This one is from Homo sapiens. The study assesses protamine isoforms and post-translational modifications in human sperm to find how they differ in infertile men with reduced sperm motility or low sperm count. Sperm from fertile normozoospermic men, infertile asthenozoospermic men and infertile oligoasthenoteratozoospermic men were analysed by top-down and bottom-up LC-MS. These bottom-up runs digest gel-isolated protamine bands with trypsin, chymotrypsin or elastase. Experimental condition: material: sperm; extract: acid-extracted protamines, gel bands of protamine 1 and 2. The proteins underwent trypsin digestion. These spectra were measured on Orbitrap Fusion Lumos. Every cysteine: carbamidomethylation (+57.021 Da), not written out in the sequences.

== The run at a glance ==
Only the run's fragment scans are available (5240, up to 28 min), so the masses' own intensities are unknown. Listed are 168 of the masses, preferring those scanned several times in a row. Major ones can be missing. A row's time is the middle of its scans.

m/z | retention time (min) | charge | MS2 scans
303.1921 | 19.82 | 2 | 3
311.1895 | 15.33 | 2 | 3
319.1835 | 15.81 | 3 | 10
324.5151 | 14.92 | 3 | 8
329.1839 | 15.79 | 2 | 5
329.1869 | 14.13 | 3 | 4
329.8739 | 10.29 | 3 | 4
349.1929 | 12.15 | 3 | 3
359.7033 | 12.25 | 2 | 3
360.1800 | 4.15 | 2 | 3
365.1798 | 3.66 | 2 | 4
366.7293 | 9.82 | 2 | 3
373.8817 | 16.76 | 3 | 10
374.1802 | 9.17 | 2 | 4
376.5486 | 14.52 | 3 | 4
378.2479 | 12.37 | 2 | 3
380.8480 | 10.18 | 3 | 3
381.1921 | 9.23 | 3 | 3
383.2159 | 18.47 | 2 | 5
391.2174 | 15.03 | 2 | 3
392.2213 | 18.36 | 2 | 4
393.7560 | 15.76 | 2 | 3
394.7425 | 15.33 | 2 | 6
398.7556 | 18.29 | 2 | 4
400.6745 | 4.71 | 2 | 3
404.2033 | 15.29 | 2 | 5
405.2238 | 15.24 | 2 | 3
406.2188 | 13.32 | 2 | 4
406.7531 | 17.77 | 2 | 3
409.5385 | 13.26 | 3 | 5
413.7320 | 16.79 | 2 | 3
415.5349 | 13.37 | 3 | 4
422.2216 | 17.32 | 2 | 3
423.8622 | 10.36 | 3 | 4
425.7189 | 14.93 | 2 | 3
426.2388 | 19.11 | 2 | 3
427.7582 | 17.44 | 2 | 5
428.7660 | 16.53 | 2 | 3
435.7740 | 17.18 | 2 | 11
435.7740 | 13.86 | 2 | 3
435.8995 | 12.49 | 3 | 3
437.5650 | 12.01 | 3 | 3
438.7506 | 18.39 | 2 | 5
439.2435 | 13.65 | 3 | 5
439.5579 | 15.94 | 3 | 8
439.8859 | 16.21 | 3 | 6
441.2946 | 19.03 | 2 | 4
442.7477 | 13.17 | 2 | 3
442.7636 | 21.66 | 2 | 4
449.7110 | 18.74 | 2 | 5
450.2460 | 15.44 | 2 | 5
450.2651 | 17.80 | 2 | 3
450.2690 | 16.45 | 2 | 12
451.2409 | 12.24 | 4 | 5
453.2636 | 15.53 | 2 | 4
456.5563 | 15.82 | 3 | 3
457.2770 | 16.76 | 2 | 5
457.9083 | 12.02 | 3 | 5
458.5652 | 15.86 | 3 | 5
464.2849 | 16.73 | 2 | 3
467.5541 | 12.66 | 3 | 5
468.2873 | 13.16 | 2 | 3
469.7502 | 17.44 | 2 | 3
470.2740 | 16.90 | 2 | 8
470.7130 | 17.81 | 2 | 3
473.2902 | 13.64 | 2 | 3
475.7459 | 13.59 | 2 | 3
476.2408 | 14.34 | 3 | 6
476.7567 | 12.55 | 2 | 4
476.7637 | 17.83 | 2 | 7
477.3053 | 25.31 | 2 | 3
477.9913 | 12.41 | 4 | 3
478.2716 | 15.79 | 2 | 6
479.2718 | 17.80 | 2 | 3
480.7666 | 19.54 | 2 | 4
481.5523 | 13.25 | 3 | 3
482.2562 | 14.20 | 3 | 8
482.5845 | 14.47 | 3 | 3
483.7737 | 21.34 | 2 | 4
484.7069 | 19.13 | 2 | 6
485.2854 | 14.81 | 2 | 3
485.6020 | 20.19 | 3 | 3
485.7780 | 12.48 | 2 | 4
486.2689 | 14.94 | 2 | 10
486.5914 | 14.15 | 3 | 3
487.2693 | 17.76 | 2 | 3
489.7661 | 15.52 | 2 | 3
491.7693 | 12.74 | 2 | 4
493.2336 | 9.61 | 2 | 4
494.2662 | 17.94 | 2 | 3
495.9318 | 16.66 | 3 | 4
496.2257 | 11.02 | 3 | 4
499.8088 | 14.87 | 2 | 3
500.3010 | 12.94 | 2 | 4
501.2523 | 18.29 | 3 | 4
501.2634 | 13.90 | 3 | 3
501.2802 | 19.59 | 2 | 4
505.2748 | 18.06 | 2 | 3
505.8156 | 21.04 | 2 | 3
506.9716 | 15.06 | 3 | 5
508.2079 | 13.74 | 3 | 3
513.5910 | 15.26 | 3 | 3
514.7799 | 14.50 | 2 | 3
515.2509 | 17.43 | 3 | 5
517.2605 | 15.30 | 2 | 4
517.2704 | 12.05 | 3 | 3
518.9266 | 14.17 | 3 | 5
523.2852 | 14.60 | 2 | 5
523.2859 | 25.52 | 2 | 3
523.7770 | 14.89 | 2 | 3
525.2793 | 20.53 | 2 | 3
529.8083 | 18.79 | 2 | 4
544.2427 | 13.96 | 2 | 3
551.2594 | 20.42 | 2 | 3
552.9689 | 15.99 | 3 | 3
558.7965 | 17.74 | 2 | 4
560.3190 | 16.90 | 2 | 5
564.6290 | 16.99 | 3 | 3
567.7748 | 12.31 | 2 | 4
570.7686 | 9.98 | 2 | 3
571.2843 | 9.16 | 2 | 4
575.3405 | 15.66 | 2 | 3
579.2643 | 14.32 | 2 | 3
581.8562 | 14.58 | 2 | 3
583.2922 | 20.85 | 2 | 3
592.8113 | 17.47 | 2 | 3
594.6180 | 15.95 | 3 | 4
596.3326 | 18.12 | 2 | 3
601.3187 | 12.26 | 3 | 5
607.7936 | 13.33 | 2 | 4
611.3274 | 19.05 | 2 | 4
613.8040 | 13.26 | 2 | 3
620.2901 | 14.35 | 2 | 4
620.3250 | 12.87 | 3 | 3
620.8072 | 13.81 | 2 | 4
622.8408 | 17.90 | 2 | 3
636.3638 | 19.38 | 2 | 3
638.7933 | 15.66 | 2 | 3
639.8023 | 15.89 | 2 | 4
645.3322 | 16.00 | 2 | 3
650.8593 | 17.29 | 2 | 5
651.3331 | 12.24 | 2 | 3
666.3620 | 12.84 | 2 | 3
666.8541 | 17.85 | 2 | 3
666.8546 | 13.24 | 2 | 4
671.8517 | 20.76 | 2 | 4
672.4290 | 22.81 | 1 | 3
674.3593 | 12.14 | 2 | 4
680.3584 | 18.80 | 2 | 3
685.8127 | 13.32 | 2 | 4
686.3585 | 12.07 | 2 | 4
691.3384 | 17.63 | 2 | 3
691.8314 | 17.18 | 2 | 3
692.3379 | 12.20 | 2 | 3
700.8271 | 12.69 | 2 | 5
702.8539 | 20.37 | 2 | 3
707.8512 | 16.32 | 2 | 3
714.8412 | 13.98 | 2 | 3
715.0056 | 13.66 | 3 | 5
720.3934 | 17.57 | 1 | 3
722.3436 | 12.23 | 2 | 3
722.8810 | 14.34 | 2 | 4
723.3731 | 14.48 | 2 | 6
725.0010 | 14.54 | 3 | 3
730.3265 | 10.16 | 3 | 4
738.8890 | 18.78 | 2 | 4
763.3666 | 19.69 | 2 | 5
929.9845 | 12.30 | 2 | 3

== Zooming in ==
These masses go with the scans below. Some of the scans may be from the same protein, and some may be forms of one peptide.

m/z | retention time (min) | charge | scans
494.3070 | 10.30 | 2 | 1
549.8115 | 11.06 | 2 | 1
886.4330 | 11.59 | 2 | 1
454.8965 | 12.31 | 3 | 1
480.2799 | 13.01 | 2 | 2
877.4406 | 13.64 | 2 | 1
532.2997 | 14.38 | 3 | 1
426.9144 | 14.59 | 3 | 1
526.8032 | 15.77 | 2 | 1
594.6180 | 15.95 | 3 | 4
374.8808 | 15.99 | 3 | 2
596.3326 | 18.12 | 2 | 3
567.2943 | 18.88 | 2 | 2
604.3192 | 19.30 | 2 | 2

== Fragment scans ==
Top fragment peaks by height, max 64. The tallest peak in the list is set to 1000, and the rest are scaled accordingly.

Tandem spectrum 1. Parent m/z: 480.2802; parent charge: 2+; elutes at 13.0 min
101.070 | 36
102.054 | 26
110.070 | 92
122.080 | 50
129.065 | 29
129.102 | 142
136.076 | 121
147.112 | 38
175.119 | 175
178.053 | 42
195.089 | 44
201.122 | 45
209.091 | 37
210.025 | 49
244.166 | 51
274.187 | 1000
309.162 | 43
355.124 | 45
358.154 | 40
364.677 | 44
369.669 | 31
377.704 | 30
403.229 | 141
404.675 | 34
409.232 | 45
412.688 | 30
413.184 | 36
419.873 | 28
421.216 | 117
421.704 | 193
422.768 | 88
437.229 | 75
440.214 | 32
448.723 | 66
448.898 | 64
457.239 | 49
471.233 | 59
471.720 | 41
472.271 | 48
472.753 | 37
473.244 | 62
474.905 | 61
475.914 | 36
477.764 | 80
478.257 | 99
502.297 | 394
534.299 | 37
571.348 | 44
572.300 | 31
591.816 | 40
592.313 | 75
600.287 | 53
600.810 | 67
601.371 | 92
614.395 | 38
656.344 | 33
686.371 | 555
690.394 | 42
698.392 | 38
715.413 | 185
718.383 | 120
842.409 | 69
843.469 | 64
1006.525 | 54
Interpreted peaks: {"175.119": "y1", "274.187": "y2", "502.297": "y4", "571.348": "b5", "686.371": "b6"}
Top hit: TLDKLDVR
Reliability: highly likely
Source protein: Phosphoglycerate kinase 2 (PGK2, P07205)

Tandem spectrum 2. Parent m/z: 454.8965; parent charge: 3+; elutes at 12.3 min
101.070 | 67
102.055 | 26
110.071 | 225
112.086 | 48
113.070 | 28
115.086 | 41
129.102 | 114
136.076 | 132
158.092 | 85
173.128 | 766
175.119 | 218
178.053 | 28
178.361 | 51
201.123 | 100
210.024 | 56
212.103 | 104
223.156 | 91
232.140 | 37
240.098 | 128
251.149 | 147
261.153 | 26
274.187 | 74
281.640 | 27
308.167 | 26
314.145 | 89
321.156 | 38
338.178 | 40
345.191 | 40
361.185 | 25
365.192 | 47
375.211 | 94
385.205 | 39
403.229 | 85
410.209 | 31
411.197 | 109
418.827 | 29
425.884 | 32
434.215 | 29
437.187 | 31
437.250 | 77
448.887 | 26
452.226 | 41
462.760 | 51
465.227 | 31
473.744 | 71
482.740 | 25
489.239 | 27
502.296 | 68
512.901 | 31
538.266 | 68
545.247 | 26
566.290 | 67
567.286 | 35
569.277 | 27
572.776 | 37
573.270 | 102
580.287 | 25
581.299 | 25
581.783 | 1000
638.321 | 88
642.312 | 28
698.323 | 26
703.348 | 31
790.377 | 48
Interpreted peaks: {"102.055": "imm(E)", "110.071": "imm(H)", "112.086": "imm(R-17)", "136.076": "imm(Y)", "158.092": "y1-17", "173.128": "a2", "175.119": "y1", "201.123": "b2", "321.156": "y2-17", "338.178": "y2", "425.884": "y10(3+)", "437.250": "y3", "448.887": "prec-18(3+)", "465.227": "y7-17(2+)", "473.744": "y7(2+)", "538.266": "y8(2+)", "566.290": "y4", "572.776": "y9-18(2+)", "573.270": "y9-17(2+)", "581.783": "y9(2+)", "638.321": "y10(2+)", "642.312": "b6-18", "703.348": "y5", "790.377": "y6"}
Top hit: SLSERSHEVYR
Reliability: almost certain
Source protein: Protamine-2 (PRM2, P04554)

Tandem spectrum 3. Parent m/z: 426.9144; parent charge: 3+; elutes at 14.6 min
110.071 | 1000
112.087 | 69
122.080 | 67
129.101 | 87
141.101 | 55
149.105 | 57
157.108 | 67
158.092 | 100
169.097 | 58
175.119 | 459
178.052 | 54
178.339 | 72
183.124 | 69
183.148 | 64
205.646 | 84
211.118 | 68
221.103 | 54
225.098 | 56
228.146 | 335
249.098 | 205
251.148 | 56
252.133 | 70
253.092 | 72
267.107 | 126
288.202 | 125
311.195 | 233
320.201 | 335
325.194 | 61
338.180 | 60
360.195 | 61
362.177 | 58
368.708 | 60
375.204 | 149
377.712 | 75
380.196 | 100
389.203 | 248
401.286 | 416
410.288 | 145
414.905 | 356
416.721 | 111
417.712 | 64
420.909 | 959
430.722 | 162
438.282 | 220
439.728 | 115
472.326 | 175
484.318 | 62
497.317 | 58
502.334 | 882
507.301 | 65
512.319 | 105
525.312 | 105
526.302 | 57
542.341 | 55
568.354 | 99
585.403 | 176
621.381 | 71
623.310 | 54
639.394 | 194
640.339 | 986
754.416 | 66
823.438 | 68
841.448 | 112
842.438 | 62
Interpreted peaks: {"110.071": "imm(H)", "112.087": "imm(R-17)", "141.101": "AP-28 internal", "157.108": "y1-18", "158.092": "y1-17", "169.097": "AP internal", "175.119": "y1", "211.118": "b2-17", "225.098": "DH-28 internal", "228.146": "b2", "253.092": "DH internal", "288.202": "y2", "311.195": "y5-18(2+)", "320.201": "y5(2+)", "325.194": "b3", "368.708": "y6-18(2+)", "377.712": "y6(2+)", "380.196": "b7-18(2+)", "389.203": "b7(2+)", "401.286": "y3", "410.288": "a4", "420.909": "prec-18(3+)", "430.722": "b8-18(2+)", "438.282": "b4", "439.728": "b8(2+)", "484.318": "y4-18", "497.317": "a5", "502.334": "y4", "507.301": "b5-18", "525.312": "b5", "526.302": "y9(2+)", "621.381": "y5-18", "623.310": "b6-17", "639.394": "y5", "640.339": "b6", "754.416": "y6", "823.438": "y7-18", "841.448": "y7"}
Top hit: RAPISDHTLLR
Reliability: almost certain
Source protein: Transmembrane protein 89 (TMEM89, A2RUT3)

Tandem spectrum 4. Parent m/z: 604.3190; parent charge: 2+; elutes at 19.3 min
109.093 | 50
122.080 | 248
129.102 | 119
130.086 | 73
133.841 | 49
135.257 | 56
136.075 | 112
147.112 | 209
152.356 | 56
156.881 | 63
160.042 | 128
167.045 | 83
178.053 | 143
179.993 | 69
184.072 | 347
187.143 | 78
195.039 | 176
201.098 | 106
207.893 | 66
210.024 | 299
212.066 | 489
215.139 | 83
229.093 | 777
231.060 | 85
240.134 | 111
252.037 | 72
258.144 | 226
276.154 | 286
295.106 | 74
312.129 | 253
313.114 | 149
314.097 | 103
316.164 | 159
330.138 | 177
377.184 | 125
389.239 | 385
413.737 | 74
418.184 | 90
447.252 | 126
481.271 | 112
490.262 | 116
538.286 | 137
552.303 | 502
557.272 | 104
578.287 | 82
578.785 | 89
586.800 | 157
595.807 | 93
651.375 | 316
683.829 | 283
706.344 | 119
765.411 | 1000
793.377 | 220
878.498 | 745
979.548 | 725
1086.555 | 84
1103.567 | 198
Interpreted peaks: {"129.102": "y1-18", "130.086": "y1-17", "136.075": "imm(Y)", "147.112": "y1", "187.143": "TL-28 internal", "201.098": "a2", "212.066": "b2-17", "215.139": "TL internal", "229.093": "b2", "258.144": "y2-18", "276.154": "y2", "312.129": "b3-18", "313.114": "b3-17", "330.138": "b3", "377.184": "NVY internal", "389.239": "y3", "481.271": "y8-18(2+)", "490.262": "LNVY internal", "538.286": "y9-18(2+)", "552.303": "y4", "557.272": "b5", "595.807": "prec-17(2+)", "651.375": "y5", "765.411": "y6", "878.498": "y7", "979.548": "y8"}
Top hit: NNTLNVYLEK
Reliability: almost certain
Source protein: Piercer of microtubule wall 1 protein (PIERCE1, Q5BN46)

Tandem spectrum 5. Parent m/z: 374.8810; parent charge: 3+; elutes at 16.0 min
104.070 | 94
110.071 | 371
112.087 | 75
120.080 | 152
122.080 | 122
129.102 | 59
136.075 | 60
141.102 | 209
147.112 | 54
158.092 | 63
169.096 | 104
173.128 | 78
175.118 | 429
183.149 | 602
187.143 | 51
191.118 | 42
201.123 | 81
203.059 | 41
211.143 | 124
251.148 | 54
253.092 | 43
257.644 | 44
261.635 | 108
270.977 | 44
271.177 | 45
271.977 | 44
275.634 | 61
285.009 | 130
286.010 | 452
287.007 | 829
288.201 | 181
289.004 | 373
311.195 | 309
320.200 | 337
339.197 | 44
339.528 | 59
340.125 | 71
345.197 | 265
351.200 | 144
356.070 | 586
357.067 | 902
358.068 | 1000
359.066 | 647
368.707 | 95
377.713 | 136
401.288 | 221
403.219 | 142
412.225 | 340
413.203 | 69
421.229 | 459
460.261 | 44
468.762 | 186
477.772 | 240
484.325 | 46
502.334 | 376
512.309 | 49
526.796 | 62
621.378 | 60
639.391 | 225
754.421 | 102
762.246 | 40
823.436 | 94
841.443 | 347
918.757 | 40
Against scan 3, the neutral mass is about 156.10 Da lighter. The peaks in common include scan 3's y2, y3, y4, y5, y5(2+), y6, y6(2+) and y7. Shifted by that mass: scan 3's b3 to 169.096 (b2 here).
Interpreted peaks: {"110.071": "imm(H)", "112.087": "imm(R-17)", "141.102": "a2", "158.092": "y1-17", "169.096": "b2", "175.118": "y1", "271.177": "y2-17", "288.201": "y2", "311.195": "y5-18(2+)", "320.200": "y5(2+)", "340.125": "SDH internal", "351.200": "b4-18", "368.707": "y6-18(2+)", "377.713": "y6(2+)", "401.288": "y3", "412.225": "y7-18(2+)", "413.203": "PISD internal", "421.229": "y7(2+)", "468.762": "y8-18(2+)", "477.772": "y8(2+)", "484.325": "y4-18", "502.334": "y4", "621.378": "y5-18", "639.391": "y5", "754.421": "y6", "823.436": "y7-18", "841.443": "y7"}
Top hit: APISDHTLLR
Reliability: almost certain
Source protein: Transmembrane protein 89 (TMEM89, A2RUT3)

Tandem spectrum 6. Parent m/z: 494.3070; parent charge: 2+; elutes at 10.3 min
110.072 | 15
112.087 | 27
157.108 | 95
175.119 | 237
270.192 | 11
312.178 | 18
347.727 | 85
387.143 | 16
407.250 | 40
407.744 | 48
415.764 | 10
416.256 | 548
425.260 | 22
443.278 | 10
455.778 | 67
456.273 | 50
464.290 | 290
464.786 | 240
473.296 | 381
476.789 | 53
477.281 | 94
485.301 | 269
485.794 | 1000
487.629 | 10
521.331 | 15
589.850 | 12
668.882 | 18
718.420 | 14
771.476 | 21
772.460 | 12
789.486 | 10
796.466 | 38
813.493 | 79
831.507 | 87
Interpreted peaks: {"110.072": "imm(H)", "112.087": "imm(R-17)", "157.108": "y1-18", "175.119": "y1", "270.192": "b2", "312.178": "y2", "407.250": "b3", "407.744": "y6-17(2+)", "416.256": "y6(2+)", "425.260": "y3", "485.301": "prec-18(2+)", "485.794": "prec-17(2+)", "718.420": "y5", "796.466": "b6-17", "813.493": "b6", "831.507": "y6"}
Top hit: RLHRIHR
Reliability: almost certain
Source protein: Protamine-2 (PRM2, P04554)

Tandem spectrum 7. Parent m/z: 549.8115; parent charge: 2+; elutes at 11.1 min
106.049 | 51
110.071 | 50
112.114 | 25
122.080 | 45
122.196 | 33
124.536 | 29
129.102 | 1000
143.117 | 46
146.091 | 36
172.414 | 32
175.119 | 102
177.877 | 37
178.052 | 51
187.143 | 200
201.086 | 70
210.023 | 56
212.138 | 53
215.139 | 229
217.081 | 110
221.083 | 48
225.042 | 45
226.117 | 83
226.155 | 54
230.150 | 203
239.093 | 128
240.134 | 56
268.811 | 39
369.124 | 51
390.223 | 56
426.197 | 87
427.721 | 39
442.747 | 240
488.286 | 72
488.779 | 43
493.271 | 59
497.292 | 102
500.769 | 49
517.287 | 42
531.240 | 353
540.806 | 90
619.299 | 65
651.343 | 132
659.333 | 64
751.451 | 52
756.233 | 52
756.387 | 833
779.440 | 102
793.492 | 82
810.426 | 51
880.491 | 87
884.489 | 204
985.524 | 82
Interpreted peaks: {"106.049": "y1", "187.143": "a2", "201.086": "AE internal", "212.138": "TK-18 internal", "215.139": "b2", "217.081": "y2-18", "226.117": "PQ internal", "226.155": "KP internal", "230.150": "TK internal", "426.197": "PQAE internal", "442.747": "y8(2+)", "488.286": "b9-18(2+)", "488.779": "b9-17(2+)", "493.271": "y9(2+)", "497.292": "b9(2+)", "531.240": "y5", "540.806": "prec-18(2+)", "651.343": "PKPQAE internal", "659.333": "y6", "756.387": "y7", "793.492": "b7", "884.489": "y8", "985.524": "y9"}
Top hit: LTKPKPQAES
Reliability: almost certain
Source protein: Pleiotrophin (PTN, P21246)

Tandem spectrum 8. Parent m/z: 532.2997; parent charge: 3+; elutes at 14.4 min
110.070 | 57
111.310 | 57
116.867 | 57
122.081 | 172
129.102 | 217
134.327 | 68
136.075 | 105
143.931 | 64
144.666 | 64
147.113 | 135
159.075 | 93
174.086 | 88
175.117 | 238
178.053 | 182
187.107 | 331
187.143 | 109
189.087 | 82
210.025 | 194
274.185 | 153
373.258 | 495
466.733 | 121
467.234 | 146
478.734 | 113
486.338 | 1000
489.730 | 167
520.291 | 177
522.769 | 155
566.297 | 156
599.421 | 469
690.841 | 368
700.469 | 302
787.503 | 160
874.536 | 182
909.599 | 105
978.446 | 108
Interpreted peaks: {"175.117": "y1", "189.087": "TS internal", "274.185": "y2", "373.258": "y3", "486.338": "y4", "489.730": "b9-18(2+)", "599.421": "y5", "700.469": "y6", "787.503": "y7", "874.536": "y8", "978.446": "b9-18"}
Top hit: KM(+15.99)KTSESSTILVVR
Reliability: almost certain
Source protein: Sperm protein associated with the nucleus on the X chromosome B1 (SPANXB1, Q9NS25) (or a close relative)

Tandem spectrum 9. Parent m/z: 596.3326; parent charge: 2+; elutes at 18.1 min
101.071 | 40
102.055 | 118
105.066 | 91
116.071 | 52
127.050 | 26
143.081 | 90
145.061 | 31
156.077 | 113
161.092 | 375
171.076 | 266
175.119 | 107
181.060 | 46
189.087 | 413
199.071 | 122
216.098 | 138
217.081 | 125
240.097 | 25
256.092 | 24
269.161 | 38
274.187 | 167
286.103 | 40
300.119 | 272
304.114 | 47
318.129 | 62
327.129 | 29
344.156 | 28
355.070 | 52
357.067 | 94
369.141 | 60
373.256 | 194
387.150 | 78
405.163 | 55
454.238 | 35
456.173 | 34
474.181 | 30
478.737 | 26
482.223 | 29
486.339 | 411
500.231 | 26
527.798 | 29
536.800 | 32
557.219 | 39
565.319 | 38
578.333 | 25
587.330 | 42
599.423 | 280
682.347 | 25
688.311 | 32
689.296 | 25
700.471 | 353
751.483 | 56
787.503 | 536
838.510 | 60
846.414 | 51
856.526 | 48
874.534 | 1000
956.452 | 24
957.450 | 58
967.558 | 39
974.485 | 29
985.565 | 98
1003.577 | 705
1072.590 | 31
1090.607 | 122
Against scan 8, this peptide measures about 403.23 Da lighter. Shared peaks include scan 8's y1, y2, y3, y4, y5, y6, y7 and y8.
Interpreted peaks: {"102.055": "imm(E)", "161.092": "a2", "171.076": "b2-18", "175.119": "y1", "189.087": "b2", "199.071": "SE-18 internal", "217.081": "SE internal", "274.187": "y2", "286.103": "SES-18 internal", "300.119": "b3-18", "304.114": "SES internal", "318.129": "b3", "373.256": "y3", "387.150": "b4-18", "405.163": "b4", "474.181": "b5-18", "486.339": "y4", "536.800": "y10-18(2+)", "587.330": "prec-18(2+)", "599.423": "y5", "688.311": "b7-18", "700.471": "y6", "787.503": "y7", "856.526": "y8-18", "874.534": "y8", "985.565": "y9-18", "1003.577": "y9", "1072.590": "y10-18", "1090.607": "y10"}
Top hit: TSESSTILVVR
Reliability: almost certain
Source protein: Sperm protein associated with the nucleus on the X chromosome B1 (SPANXB1, Q9NS25) (or a close relative)

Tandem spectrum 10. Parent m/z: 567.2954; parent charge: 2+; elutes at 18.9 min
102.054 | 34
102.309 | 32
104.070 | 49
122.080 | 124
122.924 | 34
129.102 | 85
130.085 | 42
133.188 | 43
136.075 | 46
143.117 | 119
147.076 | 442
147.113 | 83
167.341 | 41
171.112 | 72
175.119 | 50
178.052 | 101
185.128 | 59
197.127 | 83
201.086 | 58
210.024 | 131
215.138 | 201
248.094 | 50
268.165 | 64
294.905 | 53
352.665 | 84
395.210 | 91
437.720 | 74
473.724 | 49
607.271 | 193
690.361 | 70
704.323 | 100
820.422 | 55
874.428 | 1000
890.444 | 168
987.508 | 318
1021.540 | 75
Interpreted peaks: {"102.054": "imm(E)", "136.075": "imm(Y)", "143.117": "IG-28 internal", "147.076": "y2", "171.112": "IG internal", "185.128": "IA internal", "201.086": "EA internal", "268.165": "PIG internal", "352.665": "b6(2+)", "437.720": "b8(2+)", "607.271": "b5", "704.323": "b6", "874.428": "b8", "987.508": "b9"}
Top hit: KYEADPIGIAG
Reliability: more likely than not
Source protein: Probable inactive ribonuclease-like protein 13 (RNASE13, Q5GAN3), if the peptide is right

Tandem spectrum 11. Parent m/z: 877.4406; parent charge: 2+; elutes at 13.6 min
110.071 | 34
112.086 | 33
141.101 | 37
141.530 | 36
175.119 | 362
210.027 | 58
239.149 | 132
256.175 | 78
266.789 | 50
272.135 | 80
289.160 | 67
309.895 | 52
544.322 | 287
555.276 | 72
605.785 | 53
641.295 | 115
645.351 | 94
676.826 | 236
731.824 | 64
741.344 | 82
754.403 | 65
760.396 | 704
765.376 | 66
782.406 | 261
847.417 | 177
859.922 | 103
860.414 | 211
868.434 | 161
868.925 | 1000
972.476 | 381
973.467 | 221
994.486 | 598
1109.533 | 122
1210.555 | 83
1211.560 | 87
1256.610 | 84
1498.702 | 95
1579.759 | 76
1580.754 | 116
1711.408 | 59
Interpreted peaks: {"110.071": "imm(H)", "112.086": "imm(R-17)", "175.119": "y1", "239.149": "b2-17", "256.175": "b2", "272.135": "y2-17", "289.160": "y2", "544.322": "y5", "555.276": "y10(2+)", "605.785": "b10(2+)", "641.295": "b11(2+)", "645.351": "b5", "676.826": "b12(2+)", "741.344": "y13-17(2+)", "760.396": "y7", "765.376": "b6-17", "782.406": "b6", "868.434": "prec-18(2+)", "868.925": "prec-17(2+)", "972.476": "y9", "994.486": "b8", "1109.533": "y10", "1210.555": "b10", "1211.560": "b10 isotope", "1256.610": "y11", "1498.702": "y13", "1579.759": "b14", "1580.754": "b14 isotope"}
Top hit: VRQNFHPDSEAAINR
Reliability: almost certain
Source protein: Ferritin, mitochondrial (FTMT, Q8N4E7)

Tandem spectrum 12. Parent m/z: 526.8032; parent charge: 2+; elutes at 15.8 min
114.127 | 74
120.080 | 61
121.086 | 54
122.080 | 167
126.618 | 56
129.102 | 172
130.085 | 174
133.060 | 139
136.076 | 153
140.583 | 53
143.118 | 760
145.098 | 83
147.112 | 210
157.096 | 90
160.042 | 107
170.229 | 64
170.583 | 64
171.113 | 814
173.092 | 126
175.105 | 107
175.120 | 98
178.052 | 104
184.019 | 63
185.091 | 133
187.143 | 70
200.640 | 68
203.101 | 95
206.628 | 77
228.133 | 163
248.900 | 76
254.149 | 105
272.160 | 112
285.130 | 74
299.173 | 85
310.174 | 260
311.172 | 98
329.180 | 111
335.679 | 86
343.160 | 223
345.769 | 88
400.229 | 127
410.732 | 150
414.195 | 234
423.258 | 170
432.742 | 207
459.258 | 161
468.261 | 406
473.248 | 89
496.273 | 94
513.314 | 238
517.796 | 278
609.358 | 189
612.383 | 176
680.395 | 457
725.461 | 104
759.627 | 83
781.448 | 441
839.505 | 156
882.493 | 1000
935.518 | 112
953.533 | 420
Interpreted peaks: {"129.102": "y1-18", "130.085": "y1-17", "136.076": "imm(Y)", "143.118": "a2", "145.098": "AT-28 internal", "147.112": "y1", "171.113": "b2", "173.092": "AT internal", "175.105": "TT-28 internal", "185.091": "TT-18 internal", "203.101": "TT internal", "254.149": "b3-18", "272.160": "b3", "310.174": "y2", "423.258": "y3", "432.742": "y8-18(2+)", "468.261": "y9-18(2+)", "517.796": "prec-18(2+)", "609.358": "y5", "680.395": "y6", "781.448": "y7", "882.493": "y8", "935.518": "y9-18", "953.533": "y9"}
Top hit: VATTASVIYK
Reliability: almost certain
Source protein: Testis-expressed protein 50 (TEX50, A0A1B0GTY4)

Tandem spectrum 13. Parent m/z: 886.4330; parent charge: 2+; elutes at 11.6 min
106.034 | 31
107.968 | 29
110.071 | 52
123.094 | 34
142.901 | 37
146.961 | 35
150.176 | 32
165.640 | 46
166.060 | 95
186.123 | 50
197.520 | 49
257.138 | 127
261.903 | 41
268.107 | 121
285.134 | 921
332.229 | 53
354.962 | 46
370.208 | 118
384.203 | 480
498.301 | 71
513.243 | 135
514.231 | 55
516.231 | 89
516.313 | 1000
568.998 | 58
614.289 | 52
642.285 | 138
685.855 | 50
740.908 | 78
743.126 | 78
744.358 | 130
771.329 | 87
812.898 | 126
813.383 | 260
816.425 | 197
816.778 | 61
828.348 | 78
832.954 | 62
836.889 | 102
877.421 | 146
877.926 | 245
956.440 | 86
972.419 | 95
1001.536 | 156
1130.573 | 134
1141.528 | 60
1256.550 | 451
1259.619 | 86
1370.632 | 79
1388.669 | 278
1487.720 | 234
Interpreted peaks: {"110.071": "imm(H)", "186.123": "GK internal", "257.138": "a2", "285.134": "b2", "332.229": "y3", "370.208": "PSGK internal", "384.203": "b3", "498.301": "y5-18", "513.243": "b4", "516.313": "y5", "614.289": "a5", "642.285": "b5", "744.358": "y14(2+)", "771.329": "b6", "812.898": "y15(2+)", "813.383": "b15(2+)", "816.425": "y8", "828.348": "b7", "877.421": "prec-18(2+)", "877.926": "prec-17(2+)", "956.440": "b8", "1001.536": "y10", "1130.573": "y11", "1141.528": "b10", "1256.550": "b11", "1259.619": "y12", "1370.632": "y13-18", "1388.669": "y13", "1487.720": "y14"}
Top hit: FHVEEEGKGQDPSGKK
Reliability: almost certain
Source protein: Phosphoglycerate kinase 2 (PGK2, P07205)

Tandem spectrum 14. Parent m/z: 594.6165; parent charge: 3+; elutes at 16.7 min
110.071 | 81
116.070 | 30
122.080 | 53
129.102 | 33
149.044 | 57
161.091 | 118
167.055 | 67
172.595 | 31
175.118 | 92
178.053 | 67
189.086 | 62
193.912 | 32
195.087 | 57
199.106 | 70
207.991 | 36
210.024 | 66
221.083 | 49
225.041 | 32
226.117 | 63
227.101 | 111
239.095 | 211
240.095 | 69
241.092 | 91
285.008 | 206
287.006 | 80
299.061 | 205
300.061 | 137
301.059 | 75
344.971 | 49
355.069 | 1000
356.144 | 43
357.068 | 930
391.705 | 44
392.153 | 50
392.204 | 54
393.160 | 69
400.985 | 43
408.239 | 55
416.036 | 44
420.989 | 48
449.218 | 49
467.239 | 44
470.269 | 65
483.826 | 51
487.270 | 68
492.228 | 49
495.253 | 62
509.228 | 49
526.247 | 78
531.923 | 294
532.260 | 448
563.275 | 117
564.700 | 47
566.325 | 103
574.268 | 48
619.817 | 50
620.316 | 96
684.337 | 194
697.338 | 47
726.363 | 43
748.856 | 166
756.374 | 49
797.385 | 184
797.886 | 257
Interpreted peaks: {"110.071": "imm(H)", "161.091": "a2", "175.118": "y1", "189.086": "b2", "391.705": "y6(2+)", "449.218": "y7(2+)", "531.923": "y13(3+)", "532.260": "y13(3+) isotope", "563.275": "y9(2+)", "619.817": "y10(2+)", "684.337": "y11(2+)", "748.856": "y12(2+)", "797.385": "y13(2+)", "797.886": "y13(2+) isotope"}
Top hit: TSPEELLN(+0.98)DHARENR
Reliability: highly likely
Source protein: Sperm protein associated with the nucleus on the X chromosome B1 (SPANXB1, Q9NS25) (or a close relative)

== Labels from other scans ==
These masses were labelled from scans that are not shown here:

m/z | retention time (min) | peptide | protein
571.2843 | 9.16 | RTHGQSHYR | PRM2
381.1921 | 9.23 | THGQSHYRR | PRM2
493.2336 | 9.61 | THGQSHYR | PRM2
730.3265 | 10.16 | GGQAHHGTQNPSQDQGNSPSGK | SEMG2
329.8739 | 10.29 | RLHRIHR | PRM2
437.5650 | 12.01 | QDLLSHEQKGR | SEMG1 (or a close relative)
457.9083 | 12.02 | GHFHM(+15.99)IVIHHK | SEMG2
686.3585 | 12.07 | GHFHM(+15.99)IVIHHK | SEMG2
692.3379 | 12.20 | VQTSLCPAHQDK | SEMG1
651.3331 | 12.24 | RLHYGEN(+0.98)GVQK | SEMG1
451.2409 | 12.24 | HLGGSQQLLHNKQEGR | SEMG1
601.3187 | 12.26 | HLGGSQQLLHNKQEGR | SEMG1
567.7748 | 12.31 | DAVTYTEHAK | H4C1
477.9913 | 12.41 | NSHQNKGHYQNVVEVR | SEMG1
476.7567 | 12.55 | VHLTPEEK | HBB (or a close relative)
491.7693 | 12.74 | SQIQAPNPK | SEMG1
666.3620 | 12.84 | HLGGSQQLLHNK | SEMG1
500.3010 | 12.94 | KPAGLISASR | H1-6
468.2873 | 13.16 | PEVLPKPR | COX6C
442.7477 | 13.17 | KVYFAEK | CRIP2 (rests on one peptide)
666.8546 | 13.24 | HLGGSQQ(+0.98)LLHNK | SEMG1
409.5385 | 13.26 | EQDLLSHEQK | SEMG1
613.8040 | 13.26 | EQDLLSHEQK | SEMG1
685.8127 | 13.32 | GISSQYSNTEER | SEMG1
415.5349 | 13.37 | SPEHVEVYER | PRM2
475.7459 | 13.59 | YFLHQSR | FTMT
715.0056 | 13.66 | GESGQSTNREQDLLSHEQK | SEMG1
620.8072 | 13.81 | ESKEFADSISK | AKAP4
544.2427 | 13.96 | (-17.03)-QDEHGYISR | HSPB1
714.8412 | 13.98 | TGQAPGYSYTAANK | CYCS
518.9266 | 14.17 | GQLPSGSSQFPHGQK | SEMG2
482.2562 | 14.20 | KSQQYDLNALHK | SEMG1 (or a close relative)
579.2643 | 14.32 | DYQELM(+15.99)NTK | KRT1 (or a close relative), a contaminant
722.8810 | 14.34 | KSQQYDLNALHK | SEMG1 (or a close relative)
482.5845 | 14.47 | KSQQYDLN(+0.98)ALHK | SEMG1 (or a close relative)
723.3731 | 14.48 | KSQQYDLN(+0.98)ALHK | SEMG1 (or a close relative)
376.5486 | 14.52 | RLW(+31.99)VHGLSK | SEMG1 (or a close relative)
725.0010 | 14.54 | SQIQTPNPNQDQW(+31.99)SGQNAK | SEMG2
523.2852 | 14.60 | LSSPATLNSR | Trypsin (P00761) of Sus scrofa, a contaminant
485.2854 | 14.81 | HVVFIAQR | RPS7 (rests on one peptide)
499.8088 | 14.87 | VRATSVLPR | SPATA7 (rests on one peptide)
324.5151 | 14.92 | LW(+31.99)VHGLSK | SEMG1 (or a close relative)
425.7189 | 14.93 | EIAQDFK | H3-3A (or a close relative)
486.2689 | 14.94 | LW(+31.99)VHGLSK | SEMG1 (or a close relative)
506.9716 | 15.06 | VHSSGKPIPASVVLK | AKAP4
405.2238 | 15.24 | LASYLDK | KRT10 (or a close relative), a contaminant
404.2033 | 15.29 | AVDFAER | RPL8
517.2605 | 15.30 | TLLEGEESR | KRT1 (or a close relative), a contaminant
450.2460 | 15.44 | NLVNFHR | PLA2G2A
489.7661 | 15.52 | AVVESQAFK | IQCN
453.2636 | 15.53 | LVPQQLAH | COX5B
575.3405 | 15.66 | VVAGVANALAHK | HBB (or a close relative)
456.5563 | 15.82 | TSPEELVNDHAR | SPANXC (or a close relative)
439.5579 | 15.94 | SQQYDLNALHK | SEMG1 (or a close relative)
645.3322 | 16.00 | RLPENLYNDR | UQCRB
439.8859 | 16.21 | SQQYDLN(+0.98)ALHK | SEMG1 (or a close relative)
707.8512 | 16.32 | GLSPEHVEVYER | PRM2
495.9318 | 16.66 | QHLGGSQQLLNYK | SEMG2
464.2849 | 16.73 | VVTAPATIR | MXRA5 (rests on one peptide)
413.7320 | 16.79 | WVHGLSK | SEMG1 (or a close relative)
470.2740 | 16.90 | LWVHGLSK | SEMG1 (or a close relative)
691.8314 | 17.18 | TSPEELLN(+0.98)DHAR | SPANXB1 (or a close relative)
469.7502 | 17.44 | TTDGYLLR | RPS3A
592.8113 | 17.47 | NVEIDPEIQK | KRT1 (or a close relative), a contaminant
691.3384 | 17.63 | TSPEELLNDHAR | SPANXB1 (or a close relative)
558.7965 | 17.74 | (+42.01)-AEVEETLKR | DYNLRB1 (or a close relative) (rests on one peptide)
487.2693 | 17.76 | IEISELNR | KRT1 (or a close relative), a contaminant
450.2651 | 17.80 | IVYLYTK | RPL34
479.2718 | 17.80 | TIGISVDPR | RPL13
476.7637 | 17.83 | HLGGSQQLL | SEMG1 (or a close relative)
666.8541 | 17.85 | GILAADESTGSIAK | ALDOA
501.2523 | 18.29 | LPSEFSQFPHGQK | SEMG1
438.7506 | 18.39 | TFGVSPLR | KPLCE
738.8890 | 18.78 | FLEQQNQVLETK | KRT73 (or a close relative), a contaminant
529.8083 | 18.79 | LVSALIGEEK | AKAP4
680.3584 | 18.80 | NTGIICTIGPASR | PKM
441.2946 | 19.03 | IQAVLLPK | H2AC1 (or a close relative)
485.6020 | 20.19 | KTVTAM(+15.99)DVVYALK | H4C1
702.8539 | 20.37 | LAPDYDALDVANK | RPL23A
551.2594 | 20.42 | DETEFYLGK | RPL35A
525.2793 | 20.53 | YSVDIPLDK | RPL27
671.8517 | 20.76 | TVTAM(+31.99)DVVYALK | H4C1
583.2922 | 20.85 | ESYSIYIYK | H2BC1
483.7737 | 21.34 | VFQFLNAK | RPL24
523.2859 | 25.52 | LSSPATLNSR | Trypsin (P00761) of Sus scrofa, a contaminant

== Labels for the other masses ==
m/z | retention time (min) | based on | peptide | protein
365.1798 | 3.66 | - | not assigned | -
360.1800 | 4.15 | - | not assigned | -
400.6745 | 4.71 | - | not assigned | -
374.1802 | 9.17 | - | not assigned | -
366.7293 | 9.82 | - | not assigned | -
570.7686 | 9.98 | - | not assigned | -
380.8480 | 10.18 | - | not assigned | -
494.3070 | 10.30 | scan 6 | RLHRIHR | PRM2
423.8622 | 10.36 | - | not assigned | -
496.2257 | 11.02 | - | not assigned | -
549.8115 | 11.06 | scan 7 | LTKPKPQAES | PTN
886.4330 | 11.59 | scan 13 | FHVEEEGKGQDPSGKK | PGK2
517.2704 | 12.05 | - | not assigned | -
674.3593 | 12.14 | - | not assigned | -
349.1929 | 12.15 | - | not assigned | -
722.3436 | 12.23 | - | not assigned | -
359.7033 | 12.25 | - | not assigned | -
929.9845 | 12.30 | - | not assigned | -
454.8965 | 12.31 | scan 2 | SLSERSHEVYR | PRM2
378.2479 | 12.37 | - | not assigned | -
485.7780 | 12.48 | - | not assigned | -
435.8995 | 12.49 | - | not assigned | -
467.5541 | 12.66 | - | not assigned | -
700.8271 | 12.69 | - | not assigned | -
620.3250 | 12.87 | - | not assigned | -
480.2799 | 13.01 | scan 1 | TLDKLDVR | PGK2
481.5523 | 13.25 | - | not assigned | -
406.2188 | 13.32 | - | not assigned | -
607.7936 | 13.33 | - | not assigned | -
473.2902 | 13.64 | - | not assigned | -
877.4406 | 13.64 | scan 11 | VRQNFHPDSEAAINR | FTMT
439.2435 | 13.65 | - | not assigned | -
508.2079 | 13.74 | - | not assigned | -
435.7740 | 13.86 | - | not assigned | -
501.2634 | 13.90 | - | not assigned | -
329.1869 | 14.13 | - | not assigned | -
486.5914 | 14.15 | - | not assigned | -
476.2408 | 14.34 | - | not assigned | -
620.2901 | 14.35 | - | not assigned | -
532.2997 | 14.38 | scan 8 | KM(+15.99)KTSESSTILVVR | SPANXB1 (or a close relative)
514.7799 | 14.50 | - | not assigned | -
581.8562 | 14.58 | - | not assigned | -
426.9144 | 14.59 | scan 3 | RAPISDHTLLR | TMEM89
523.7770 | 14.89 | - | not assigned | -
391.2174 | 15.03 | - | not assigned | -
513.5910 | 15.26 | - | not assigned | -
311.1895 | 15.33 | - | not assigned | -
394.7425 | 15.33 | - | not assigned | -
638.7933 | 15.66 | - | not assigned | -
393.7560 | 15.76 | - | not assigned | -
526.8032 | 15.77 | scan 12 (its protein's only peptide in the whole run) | VATTASVIYK | TEX50 (rests on one peptide)
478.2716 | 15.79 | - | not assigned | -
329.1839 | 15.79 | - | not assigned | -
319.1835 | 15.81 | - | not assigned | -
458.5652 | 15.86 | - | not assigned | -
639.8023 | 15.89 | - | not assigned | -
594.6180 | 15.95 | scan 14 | TSPEELLN(+0.98)DHARENR | SPANXB1 (or a close relative)
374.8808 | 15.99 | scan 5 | APISDHTLLR | TMEM89
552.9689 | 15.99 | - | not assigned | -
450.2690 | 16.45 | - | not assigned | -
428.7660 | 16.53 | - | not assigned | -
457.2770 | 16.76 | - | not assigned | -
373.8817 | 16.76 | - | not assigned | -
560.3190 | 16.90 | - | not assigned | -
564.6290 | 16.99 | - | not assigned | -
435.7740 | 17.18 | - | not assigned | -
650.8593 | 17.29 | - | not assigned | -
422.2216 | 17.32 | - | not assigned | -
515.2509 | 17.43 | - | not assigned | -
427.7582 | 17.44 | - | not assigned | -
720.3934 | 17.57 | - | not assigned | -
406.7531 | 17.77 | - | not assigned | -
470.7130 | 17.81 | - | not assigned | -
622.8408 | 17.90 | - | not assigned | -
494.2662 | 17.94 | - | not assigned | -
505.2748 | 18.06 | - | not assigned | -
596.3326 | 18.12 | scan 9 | TSESSTILVVR | SPANXB1 (or a close relative)
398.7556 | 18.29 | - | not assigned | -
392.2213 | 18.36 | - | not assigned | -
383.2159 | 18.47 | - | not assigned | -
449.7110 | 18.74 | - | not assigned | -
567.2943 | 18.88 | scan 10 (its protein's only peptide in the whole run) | KYEADPIGIAG (uncertain) | RNASE13, if the peptide is right (rests on one peptide)
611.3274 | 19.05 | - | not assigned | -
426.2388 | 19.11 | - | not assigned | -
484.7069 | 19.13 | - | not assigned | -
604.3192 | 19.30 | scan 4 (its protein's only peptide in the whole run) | NNTLNVYLEK | PIERCE1 (rests on one peptide)
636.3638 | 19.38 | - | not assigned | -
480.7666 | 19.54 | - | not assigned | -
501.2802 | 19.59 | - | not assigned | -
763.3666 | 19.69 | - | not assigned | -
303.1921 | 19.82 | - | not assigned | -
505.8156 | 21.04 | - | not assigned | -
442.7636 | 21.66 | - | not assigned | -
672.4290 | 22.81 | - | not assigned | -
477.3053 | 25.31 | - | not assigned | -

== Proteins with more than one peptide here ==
- Scans 1 and 13: 2 peptides of Phosphoglycerate kinase 2 (PGK2, P07205). These scans cover residues 8-15 and 124-139 of its 417 residues.
- Scans 2 and 6: 2 peptides of Protamine-2 (PRM2, P04554). These scans cover residues 8-18 and 62-68 of its 102 residues.
- Scans 3 and 5: 2 peptides of Transmembrane protein 89 (TMEM89, A2RUT3). These scans cover residues 113-123 of its 159 residues.
- Scans 8, 9 and 14: 3 peptides of Sperm protein associated with the nucleus on the X chromosome B1 (SPANXB1, Q9NS25). These scans cover residues 47-60 and 68-82 of its 103 residues. Each could also come from a close relative.